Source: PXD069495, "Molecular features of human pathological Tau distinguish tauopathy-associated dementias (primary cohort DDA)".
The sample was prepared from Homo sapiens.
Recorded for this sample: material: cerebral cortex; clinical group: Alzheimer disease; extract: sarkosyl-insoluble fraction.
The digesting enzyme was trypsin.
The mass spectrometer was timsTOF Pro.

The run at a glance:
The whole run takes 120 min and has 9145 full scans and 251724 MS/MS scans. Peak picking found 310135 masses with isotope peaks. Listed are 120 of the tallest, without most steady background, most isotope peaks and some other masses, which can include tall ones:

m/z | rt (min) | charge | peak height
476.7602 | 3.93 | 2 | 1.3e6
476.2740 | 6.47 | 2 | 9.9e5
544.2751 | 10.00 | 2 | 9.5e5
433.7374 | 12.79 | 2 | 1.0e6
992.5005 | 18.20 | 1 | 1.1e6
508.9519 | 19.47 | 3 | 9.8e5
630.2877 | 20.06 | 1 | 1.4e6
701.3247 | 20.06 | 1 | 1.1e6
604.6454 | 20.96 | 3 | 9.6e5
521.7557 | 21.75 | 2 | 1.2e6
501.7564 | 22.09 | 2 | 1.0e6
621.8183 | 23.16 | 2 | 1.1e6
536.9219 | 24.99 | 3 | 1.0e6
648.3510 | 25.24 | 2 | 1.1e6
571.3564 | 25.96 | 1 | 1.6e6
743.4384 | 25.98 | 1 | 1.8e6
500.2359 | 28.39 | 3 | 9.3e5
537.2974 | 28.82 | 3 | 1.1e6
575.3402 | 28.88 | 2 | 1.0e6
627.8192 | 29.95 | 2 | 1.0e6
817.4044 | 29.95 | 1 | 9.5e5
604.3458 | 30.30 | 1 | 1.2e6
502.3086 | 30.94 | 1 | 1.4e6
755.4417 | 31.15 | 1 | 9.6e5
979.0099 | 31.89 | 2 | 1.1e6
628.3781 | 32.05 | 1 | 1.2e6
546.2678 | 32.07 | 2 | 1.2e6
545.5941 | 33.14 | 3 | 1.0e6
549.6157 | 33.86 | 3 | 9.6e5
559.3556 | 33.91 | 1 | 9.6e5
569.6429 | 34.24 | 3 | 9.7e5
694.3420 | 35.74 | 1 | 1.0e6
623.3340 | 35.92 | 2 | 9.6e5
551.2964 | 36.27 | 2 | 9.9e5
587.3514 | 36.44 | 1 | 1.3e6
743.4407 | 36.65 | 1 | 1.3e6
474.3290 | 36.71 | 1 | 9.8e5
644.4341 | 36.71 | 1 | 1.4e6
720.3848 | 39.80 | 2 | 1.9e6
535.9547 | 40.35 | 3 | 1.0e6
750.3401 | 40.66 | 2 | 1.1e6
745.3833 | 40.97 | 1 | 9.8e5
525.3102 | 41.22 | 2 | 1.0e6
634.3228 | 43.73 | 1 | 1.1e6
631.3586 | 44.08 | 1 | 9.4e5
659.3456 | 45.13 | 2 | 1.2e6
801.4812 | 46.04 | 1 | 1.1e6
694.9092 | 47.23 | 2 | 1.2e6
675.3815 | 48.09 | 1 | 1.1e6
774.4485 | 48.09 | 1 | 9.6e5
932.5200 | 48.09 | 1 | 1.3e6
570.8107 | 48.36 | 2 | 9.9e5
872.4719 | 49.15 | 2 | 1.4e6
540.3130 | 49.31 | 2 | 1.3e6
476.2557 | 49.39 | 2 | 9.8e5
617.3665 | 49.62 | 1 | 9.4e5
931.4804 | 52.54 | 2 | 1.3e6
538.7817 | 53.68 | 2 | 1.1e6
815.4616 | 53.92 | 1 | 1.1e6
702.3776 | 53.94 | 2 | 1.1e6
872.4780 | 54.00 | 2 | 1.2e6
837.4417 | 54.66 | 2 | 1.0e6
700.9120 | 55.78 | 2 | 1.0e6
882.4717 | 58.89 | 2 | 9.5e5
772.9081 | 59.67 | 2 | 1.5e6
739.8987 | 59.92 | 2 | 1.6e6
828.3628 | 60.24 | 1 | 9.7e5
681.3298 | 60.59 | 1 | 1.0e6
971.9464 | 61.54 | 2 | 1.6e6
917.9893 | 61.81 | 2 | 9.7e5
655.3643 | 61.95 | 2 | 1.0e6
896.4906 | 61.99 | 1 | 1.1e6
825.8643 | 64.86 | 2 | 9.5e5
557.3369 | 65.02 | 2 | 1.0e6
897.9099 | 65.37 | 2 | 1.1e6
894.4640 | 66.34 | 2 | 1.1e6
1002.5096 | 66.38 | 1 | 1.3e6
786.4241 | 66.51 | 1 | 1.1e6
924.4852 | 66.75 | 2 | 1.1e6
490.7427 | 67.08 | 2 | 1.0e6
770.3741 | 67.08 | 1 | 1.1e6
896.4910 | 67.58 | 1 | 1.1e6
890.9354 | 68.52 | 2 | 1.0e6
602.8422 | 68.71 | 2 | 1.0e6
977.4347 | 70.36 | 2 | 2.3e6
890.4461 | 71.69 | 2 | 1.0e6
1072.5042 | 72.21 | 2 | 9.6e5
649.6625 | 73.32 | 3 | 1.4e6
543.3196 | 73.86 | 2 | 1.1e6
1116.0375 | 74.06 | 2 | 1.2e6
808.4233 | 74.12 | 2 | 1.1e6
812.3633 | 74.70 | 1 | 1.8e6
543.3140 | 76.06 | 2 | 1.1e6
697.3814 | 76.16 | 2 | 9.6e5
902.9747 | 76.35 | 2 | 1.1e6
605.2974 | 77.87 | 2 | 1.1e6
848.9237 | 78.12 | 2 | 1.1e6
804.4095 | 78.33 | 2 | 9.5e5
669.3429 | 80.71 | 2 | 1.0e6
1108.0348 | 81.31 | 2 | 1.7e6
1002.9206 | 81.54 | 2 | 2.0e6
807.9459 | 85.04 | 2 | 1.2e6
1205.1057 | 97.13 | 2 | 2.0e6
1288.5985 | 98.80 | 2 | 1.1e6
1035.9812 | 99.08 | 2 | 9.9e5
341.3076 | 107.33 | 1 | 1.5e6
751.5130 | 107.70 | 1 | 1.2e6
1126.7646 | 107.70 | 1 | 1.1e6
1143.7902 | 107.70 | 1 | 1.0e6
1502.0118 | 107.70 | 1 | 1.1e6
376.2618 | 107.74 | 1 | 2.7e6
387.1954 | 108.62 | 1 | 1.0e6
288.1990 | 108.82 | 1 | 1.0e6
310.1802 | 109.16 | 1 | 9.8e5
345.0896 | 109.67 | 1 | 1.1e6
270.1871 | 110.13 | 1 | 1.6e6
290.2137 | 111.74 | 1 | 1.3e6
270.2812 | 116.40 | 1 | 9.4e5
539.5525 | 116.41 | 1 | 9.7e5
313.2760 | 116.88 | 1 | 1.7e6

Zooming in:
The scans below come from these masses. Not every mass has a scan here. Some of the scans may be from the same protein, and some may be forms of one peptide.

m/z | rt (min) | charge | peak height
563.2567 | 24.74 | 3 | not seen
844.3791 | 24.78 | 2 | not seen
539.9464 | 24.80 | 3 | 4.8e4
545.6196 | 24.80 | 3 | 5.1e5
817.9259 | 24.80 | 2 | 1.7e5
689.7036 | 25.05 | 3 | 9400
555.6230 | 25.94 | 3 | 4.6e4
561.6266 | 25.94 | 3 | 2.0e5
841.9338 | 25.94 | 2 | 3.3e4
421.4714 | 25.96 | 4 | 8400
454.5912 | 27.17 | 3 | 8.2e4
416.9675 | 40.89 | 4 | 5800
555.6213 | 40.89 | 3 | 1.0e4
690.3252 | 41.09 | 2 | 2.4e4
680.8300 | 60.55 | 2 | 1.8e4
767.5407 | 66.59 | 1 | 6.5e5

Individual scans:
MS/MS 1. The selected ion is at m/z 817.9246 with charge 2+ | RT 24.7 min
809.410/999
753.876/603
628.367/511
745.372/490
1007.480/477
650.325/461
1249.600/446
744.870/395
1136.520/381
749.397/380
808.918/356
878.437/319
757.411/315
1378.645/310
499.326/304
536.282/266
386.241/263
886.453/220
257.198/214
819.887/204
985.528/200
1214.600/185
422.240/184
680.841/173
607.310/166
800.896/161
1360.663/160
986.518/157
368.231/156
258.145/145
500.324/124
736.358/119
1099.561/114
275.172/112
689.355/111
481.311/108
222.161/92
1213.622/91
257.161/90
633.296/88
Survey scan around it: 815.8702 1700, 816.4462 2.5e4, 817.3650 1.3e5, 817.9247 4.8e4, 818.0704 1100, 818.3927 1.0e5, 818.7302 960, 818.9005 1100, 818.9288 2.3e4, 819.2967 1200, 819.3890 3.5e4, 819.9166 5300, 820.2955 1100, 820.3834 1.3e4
Likeliest peptide: KKELEEEVNNFQK
Confidence: 99%
Labelled peaks:
precursor-NH3 2+: 809.410
y12 2+: 753.876
b5: 628.367
y12-NH3 2+: 745.372
y8: 1007.480
y5: 650.325
y10: 1249.600
b12 2+: 744.870
y9: 1136.520
y6: 749.397
precursor-H2O 2+: 808.918
y7: 878.437
b6: 757.411
y11: 1378.645
b4: 499.326
y4: 536.282
b3: 386.241
b7: 886.453
b2: 257.198
b8: 985.528
y3: 422.240
b11 2+: 680.841
b10 2+: 607.310
b11: 1360.663
b3-H2O: 368.231
y2-NH3: 258.145
b12-NH3 2+: 736.358
b9: 1099.561
y2: 275.172
b4-H2O: 481.311
b10: 1213.622
y2-H2O: 257.161
y5-NH3: 633.296

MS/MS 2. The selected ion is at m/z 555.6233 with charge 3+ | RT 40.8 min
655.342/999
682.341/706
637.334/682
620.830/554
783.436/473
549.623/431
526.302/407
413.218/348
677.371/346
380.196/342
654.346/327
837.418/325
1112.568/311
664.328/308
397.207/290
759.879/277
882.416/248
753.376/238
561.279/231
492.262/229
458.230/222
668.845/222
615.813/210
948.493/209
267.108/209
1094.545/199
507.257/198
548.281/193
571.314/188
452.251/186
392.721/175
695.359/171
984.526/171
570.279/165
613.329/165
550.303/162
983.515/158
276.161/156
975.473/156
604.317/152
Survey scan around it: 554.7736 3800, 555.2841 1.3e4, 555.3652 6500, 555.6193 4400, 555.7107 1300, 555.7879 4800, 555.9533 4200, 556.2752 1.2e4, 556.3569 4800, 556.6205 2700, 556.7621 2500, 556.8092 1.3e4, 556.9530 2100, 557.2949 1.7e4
Likeliest peptide: E(-h2o)AELKEAEKELHEK
Confidence: 45%
Other contenders: EAE(-h2o)LKEAEKELHEK - 45%
Same sequence; the site is what is uncertain.
Labelled peaks (top candidate):
y5: 655.342
b6: 682.341
y5-H2O: 637.334
y10 2+: 620.830
y6: 783.436
precursor-H2O 3+: 549.623
y4: 526.302
y3: 413.218
y11 2+: 677.371
internal ELH: 380.196
a6: 654.346
y9: 1112.568
b6-H2O: 664.328
b13 2+: 759.879
b8: 882.416
b7: 753.376
b10-H2O 2+: 561.279
y8 2+: 492.262
internal HE: 267.108
y9-H2O: 1094.545
b12 2+: 695.359
y8 isotope: 984.526
b10 2+: 570.279
y8: 983.515
y2: 276.161

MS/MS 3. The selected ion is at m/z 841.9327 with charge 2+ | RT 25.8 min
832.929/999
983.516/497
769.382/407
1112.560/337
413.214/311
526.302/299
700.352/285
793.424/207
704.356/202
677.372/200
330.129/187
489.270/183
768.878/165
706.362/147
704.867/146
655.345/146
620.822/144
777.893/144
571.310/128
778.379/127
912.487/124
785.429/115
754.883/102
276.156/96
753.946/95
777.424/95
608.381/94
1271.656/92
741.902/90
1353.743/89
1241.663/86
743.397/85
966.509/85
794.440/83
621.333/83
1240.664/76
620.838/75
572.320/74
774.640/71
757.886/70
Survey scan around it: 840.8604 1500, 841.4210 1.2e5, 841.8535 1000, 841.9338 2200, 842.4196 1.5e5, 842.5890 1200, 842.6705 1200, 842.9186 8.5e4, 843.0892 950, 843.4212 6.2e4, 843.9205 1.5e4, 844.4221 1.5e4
Likeliest peptide: EAELKEAEKELHEK
Confidence: 99%
Labelled peaks:
precursor-H2O 2+: 832.929
y8: 983.516
y9: 1112.560
y3: 413.214
y4: 526.302
b6: 700.352
b12 2+: 704.356
y11 2+: 677.372
b3: 330.129
b13 2+: 768.878
y5: 655.345
b5: 571.310
y7: 912.487
y2: 276.156
y13 2+: 777.424
y12 2+: 741.902
y11: 1353.743
y10 isotope: 1241.663
y10: 1240.664
y10 2+: 620.838

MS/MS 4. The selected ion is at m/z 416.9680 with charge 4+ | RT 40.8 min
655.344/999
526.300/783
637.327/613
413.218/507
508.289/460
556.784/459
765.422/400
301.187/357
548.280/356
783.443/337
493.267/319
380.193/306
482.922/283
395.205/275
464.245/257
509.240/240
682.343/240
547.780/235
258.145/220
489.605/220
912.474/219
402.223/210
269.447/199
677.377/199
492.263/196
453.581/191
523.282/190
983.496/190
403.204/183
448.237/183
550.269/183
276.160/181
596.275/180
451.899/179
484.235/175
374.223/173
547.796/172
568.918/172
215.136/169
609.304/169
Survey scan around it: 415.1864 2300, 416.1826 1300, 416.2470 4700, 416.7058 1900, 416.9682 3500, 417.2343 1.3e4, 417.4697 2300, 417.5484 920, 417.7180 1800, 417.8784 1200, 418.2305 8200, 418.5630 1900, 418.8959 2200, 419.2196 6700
Compared with scan 3, the neutral mass is about 18.01 Da lighter. Shared peaks include that scan's y2, y3, y4, y5, y7 and y11 2+. Moved by the same mass: scan 3's b6 to 682.343.
Likeliest peptide: (pyro)-EAELKEAEKELHEK
Confidence: 70%
Other contenders: none of these - 30%
Labelled peaks:
y5: 655.344
y4: 526.300
y5-H2O: 637.327
y3: 413.218
y4-H2O: 508.289
y9 2+: 556.784
y6-H2O: 765.422
y9-NH3 2+: 548.280
y6: 783.443
internal ELH: 380.193
y3-H2O: 395.205
internal ELHE: 509.240
b6: 682.343
y9-H2O 2+: 547.780
y2-H2O: 258.145
y7: 912.474
y11 2+: 677.377
y8 2+: 492.263
y7-NH3 2+: 448.237
y2: 276.160

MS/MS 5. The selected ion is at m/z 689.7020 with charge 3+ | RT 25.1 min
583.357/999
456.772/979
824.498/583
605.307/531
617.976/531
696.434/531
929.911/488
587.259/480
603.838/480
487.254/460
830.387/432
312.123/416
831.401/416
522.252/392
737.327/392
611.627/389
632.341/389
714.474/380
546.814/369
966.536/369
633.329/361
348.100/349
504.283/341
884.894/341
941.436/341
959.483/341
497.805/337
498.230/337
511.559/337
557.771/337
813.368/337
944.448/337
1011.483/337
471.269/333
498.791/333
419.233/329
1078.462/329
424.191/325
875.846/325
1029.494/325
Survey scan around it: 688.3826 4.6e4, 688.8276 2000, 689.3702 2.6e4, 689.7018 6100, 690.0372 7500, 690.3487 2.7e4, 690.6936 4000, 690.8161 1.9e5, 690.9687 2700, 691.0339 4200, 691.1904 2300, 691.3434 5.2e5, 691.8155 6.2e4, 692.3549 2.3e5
Likeliest peptide: KAAAQLLQS(-h2o)QAQQSGAQQTK
Confidence: 35%
Other contenders: none of these - 65%
Labelled peaks:
b6: 583.357
b8: 824.498
b7: 696.434
y4-NH3: 487.254
y8-NH3: 830.387
y6: 632.341
b11 2+: 546.814
y4: 504.283
y10-NH3: 1029.494

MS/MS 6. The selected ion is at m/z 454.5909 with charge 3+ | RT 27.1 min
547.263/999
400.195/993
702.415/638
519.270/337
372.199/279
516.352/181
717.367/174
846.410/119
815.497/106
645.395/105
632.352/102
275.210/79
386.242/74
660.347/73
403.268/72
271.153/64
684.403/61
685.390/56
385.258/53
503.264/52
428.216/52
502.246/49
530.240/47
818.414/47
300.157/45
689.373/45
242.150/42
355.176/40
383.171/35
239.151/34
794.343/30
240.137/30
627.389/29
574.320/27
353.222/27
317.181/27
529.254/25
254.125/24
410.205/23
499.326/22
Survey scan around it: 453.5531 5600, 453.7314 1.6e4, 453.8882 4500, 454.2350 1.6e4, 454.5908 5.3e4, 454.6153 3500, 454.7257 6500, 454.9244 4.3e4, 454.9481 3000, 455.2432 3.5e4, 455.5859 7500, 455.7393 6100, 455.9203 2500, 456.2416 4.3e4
Likeliest peptide: RNEFLGELQKK
Confidence: 99%
Labelled peaks:
b4: 547.263
b3: 400.195
y6: 702.415
a4: 519.270
a3: 372.199
y4: 516.352
b6: 717.367
b7: 846.410
y7: 815.497
y5: 645.395
a5: 632.352
y2: 275.210
y3-NH3: 386.242
b5: 660.347
y3: 403.268
b2: 271.153
y6-H2O: 684.403
y6-NH3: 685.390
y3-H2O: 385.258
internal GELQ: 428.216
b4-NH3: 530.240
a7: 818.414
internal LGE: 300.157
a6: 689.373
internal LQ: 242.150
b3-NH3: 383.171
y5-H2O: 627.389
b4-H2O: 529.254
b2-NH3: 254.125
y4-NH3: 499.326

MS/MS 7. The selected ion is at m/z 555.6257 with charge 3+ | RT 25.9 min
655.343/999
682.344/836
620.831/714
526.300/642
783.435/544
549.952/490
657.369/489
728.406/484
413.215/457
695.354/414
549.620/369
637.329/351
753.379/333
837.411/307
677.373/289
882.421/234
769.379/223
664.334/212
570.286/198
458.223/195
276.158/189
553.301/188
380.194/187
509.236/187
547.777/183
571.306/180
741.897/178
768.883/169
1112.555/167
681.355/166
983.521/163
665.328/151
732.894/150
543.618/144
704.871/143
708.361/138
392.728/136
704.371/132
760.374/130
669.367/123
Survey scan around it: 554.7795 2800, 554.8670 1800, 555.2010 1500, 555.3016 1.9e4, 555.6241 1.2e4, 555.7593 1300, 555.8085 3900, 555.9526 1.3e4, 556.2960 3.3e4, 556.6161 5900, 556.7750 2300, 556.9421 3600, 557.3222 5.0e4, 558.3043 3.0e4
Compared with scan 3, the neutral mass is about 18.00 Da lighter. The peaks in common include scan 3's y3, y4, y5, y8, y9, y10 2+, y11 2+ and y12 2+. Shifted by that mass, divided by the ion's charge: scan 3's b5 to 553.301, b6 to 682.344, b12 2+ to 695.354.
Likeliest peptide: (pyro)-EAELKEAEKELHEK
Confidence: 70%
Other contenders: none of these - 30%
Labelled peaks:
y5: 655.343
b6: 682.344
y10 2+: 620.831
y4: 526.300
y6: 783.435
precursor-NH3 3+: 549.952
y3: 413.215
b12 2+: 695.354
precursor-H2O 3+: 549.620
y5-H2O: 637.329
b7: 753.379
y11 2+: 677.373
b8: 882.421
b6-H2O: 664.334
b10 2+: 570.286
internal KEAE: 458.223
y2: 276.158
b5: 553.301
internal ELH: 380.194
internal ELHE: 509.236
y9-H2O 2+: 547.777
y12 2+: 741.897
y9: 1112.555
y8: 983.521
y12-H2O 2+: 732.894

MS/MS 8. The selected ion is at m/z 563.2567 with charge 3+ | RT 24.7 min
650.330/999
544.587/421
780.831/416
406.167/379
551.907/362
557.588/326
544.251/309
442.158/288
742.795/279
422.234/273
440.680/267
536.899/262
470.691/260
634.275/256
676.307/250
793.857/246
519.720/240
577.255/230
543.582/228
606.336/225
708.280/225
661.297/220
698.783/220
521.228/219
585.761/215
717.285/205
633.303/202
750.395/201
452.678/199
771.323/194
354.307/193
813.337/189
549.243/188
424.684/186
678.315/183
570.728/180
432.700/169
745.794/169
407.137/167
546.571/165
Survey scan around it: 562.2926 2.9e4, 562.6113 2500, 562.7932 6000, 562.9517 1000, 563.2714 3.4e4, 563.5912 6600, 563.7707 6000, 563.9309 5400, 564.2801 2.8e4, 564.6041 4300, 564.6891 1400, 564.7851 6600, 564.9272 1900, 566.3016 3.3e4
Likeliest peptide: no confident match

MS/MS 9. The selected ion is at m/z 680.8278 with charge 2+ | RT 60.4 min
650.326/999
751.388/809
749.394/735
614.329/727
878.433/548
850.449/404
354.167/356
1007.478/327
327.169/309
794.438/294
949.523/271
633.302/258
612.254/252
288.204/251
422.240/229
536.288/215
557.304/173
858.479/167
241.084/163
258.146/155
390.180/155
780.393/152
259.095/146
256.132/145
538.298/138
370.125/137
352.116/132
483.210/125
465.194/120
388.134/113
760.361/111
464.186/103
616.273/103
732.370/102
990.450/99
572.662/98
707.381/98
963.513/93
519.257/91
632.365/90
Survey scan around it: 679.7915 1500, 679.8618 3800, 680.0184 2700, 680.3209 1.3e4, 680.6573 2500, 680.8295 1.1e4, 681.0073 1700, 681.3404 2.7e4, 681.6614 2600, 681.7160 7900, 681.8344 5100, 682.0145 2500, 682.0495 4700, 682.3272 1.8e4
Compared with scan 1, the neutral mass is about 274.19 Da lighter. The peaks in common include that scan's y3, y4, y5, y6, y7 and y8. Moved by the same mass: scan 1's b5 to 354.167 (b3 here), b6 to 483.210 (b4 here), b7 to 612.254 (b5 here).
Likeliest peptide: (pyro)-ELEEEVNNFQK
Confidence: 75%
Other contenders: none of these - 25%
Labelled peaks:
y5: 650.326
y6: 749.394
y7: 878.433
b3: 354.167
y8: 1007.478
y5-NH3: 633.302
b5: 612.254
y3: 422.240
y4: 536.288
internal EE-H2O: 241.084
y2-NH3: 258.146
internal NFQ: 390.180
internal EE: 259.095
internal EEE-H2O: 370.125
b4: 483.210
b4-H2O: 465.194
internal EEE: 388.134
y6-NH3: 732.370
y8-NH3: 990.450
y4-NH3: 519.257

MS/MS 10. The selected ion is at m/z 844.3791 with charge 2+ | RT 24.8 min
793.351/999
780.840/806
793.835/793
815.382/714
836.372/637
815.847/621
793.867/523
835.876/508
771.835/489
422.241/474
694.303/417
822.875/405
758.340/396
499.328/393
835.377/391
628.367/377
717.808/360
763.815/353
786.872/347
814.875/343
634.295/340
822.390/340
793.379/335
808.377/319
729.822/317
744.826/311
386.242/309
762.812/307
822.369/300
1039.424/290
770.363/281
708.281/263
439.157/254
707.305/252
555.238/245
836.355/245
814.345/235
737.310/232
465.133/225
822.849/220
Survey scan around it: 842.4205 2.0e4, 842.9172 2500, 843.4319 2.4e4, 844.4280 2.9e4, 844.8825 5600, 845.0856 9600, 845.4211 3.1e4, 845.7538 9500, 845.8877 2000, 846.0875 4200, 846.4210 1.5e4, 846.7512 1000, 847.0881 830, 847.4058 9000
Likeliest peptide: unknown

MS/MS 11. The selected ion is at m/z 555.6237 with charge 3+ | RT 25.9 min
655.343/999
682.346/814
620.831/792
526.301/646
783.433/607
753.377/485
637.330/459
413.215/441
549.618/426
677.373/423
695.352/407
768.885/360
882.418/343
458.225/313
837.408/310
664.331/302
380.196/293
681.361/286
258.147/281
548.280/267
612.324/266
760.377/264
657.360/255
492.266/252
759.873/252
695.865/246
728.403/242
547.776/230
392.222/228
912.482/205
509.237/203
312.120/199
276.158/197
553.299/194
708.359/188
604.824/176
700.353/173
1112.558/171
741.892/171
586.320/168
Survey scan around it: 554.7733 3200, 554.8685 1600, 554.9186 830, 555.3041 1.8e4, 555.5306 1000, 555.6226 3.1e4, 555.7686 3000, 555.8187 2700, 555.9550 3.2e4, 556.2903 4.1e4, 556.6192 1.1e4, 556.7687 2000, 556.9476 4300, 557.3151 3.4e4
Against scan 3, this peptide measures about 18.00 Da lighter. The peaks in common include that scan's y3, y4, y5, y7, y9, y10 2+, y11 2+ and y12 2+. Moved by the same mass, divided by the ion's charge: that scan's b3 to 312.120, b5 to 553.299, b6 to 682.346, b12 2+ to 695.352, b13 2+ to 759.873.
Likeliest peptide: (pyro)-EAELKEAEKELHEK
Confidence: 75%
Other contenders: none of these - 25%
Labelled peaks:
y5: 655.343
b6: 682.346
y10 2+: 620.831
y4: 526.301
y6: 783.433
b7: 753.377
y5-H2O: 637.330
y3: 413.215
precursor-H2O 3+: 549.618
y11 2+: 677.373
b12 2+: 695.352
y13-NH3 2+: 768.885
b8: 882.418
internal KEAE: 458.225
b6-H2O: 664.331
internal ELH: 380.196
y2-H2O: 258.147
y9-NH3 2+: 548.280
y10-NH3 2+: 612.324
b13 2+ isotope: 760.377
y8 2+: 492.266
b13 2+: 759.873
y9-H2O 2+: 547.776
y6 2+: 392.222
y7: 912.482
internal ELHE: 509.237
b3: 312.120
y2: 276.158
b5: 553.299
y9: 1112.558
y12 2+: 741.892

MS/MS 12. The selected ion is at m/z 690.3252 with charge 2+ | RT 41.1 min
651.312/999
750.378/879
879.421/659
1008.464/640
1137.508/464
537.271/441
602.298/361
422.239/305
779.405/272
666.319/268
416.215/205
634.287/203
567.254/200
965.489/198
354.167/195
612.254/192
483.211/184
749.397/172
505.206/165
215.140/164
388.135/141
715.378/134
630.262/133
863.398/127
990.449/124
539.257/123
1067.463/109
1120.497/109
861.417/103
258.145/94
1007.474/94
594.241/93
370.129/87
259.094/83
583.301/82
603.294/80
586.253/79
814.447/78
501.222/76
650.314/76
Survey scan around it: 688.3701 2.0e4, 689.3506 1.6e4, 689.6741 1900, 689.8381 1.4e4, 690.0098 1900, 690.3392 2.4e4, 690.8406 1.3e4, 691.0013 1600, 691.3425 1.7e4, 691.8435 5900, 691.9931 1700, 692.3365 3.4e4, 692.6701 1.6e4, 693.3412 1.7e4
Likeliest peptide: ELEEEVNN(deam)FQK
Confidence: 95%
Labelled peaks:
y5: 651.312
y6: 750.378
y7: 879.421
y8: 1008.464
y9: 1137.508
y4: 537.271
y3: 422.239
y5-NH3: 634.287
b3-H2O: 354.167
b5-H2O: 612.254
b4-H2O: 483.211
internal NN(deam)FQ: 505.206
a2: 215.140
internal EEE: 388.135
b5: 630.262
y8-H2O: 990.449
y7-H2O: 861.417
y2-NH3: 258.145
internal EE: 259.094
b4: 501.222

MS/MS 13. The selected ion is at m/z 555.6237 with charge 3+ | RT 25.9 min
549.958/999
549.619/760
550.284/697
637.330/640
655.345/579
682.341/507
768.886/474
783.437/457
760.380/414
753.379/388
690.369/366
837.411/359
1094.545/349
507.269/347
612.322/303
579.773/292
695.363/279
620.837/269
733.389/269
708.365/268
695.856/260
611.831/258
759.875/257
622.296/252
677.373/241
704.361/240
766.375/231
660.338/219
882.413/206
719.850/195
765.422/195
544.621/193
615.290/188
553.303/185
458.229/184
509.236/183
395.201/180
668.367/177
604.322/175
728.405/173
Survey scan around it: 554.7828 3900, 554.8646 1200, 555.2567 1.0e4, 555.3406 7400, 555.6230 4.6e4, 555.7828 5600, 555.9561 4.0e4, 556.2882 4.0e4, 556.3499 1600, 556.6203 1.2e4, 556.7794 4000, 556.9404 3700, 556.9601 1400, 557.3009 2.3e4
Likeliest peptide: no confident match

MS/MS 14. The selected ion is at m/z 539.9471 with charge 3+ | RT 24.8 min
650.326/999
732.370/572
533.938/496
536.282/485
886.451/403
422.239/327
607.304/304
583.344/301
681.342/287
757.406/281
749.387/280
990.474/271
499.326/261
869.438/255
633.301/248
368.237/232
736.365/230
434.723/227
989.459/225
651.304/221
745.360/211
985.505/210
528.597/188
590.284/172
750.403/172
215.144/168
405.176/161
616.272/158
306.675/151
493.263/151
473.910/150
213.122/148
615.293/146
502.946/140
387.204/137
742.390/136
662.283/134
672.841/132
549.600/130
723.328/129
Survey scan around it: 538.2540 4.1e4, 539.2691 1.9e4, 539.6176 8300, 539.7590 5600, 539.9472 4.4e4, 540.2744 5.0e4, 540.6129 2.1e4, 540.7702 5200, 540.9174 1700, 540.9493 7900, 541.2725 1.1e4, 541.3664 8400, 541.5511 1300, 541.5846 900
Relative to scan 1, this peptide measures about 17.02 Da lighter. Recurring here: scan 1's b4, b6, b7, y3 and y4. Moved by the same mass, divided by the ion's charge: that scan's b12 2+ to 736.365, y5 to 633.301, y6 to 732.370, y12 2+ to 745.360.
Likeliest peptide: KKELEEEVN(-nh3)NFQK
Confidence: 80%
Other contenders: KKELEEEVNN(-nh3)FQK - 5%; none of these - 15%
Same sequence; the site is what is uncertain.
Labelled peaks (top candidate):
y6: 732.370
precursor-H2O 3+: 533.938
y4: 536.282
b7: 886.451
y3: 422.239
b6: 757.406
b4: 499.326
b7-NH3: 869.438
y5: 633.301
b12 2+: 736.365
b7-H2O 2+: 434.723
y12 2+: 745.360
b8: 985.505
b10-NH3 2+: 590.284
y5-NH3: 616.272
b8 2+: 493.263

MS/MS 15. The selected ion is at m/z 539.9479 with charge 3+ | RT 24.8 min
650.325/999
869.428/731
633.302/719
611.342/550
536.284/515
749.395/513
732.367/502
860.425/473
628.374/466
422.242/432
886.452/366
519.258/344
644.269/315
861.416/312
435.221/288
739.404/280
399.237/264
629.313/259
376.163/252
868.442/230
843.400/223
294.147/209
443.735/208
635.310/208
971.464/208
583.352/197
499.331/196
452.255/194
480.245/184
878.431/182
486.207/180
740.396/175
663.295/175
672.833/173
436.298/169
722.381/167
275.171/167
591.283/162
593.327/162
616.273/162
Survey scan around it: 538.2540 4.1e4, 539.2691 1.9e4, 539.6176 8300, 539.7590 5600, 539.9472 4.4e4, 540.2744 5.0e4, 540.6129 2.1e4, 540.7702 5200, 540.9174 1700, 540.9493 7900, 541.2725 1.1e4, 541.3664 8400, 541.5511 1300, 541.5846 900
Against scan 1, this peptide measures about 17.01 Da lighter. The peaks in common include that scan's b4, b5, b7, y2, y3 and y4. Moved by the same mass: that scan's y5 to 633.302, y6 to 732.367, y7 to 861.416.
Likeliest peptide: KKELEEEVN(-nh3)NFQK
Confidence: 60%
Other contenders: KKELEEEVNN(-nh3)FQK - 10%; none of these - 30%
Same sequence; the site is what is uncertain.
Labelled peaks (top candidate):
b7-NH3: 869.428
y5: 633.302
b5-NH3: 611.342
y4: 536.284
y6: 732.367
b5: 628.374
y3: 422.242
b7: 886.452
y4-NH3: 519.258
y7: 861.416
b7-NH3 2+: 435.221
b6-H2O: 739.404
b7-H2O: 868.442
y7-H2O: 843.400
b7 2+: 443.735
b4: 499.331
b6-NH3: 740.396
y2: 275.171
y5-NH3: 616.273

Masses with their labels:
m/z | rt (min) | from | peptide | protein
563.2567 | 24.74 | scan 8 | unlabelled | -
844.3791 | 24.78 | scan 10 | unlabelled | -
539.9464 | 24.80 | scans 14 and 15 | KKELEEEVN(-nh3)NFQK (site uncertain) | SEPTIN11
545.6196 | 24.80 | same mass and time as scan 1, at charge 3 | KKELEEEVNNFQK | SEPTIN11
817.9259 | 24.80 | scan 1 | KKELEEEVNNFQK | SEPTIN11
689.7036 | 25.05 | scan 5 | KAAAQLLQS(-h2o)QAQQSGAQQTK (only a guess) | SEPTIN11, if the peptide is right
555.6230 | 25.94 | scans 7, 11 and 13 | (pyro)-EAELKEAEKELHEK (uncertain) | SEPTIN11 (or a close relative), if the peptide is right
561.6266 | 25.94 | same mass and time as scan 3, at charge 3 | EAELKEAEKELHEK | SEPTIN11 (or a close relative)
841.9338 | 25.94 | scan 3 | EAELKEAEKELHEK | SEPTIN11 (or a close relative)
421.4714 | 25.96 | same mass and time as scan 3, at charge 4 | EAELKEAEKELHEK | SEPTIN11 (or a close relative)
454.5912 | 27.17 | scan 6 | RNEFLGELQKK | SEPTIN11 (or a close relative)
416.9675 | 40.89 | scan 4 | (pyro)-EAELKEAEKELHEK (uncertain) | SEPTIN11 (or a close relative), if the peptide is right
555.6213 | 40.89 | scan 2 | E(-h2o)AELKEAEKELHEK (site uncertain) | SEPTIN11 (or a close relative)
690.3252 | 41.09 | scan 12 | ELEEEVNN(deam)FQK | SEPTIN11
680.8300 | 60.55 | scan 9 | (pyro)-ELEEEVNNFQK (uncertain) | SEPTIN11, if the peptide is right
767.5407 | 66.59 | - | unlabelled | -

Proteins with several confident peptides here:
- Scans 1, 2, 3, 6, 12 and 14: 4 peptides of Septin-11 (SEPTIN11, Q9NVA2). These scans cover residues 327-337, 353-366 and 385-397 of its 429 residues. 2 of the peptides could also come from a close relative. Scans 4, 5, 7, 9, 11 and 15 may belong here too.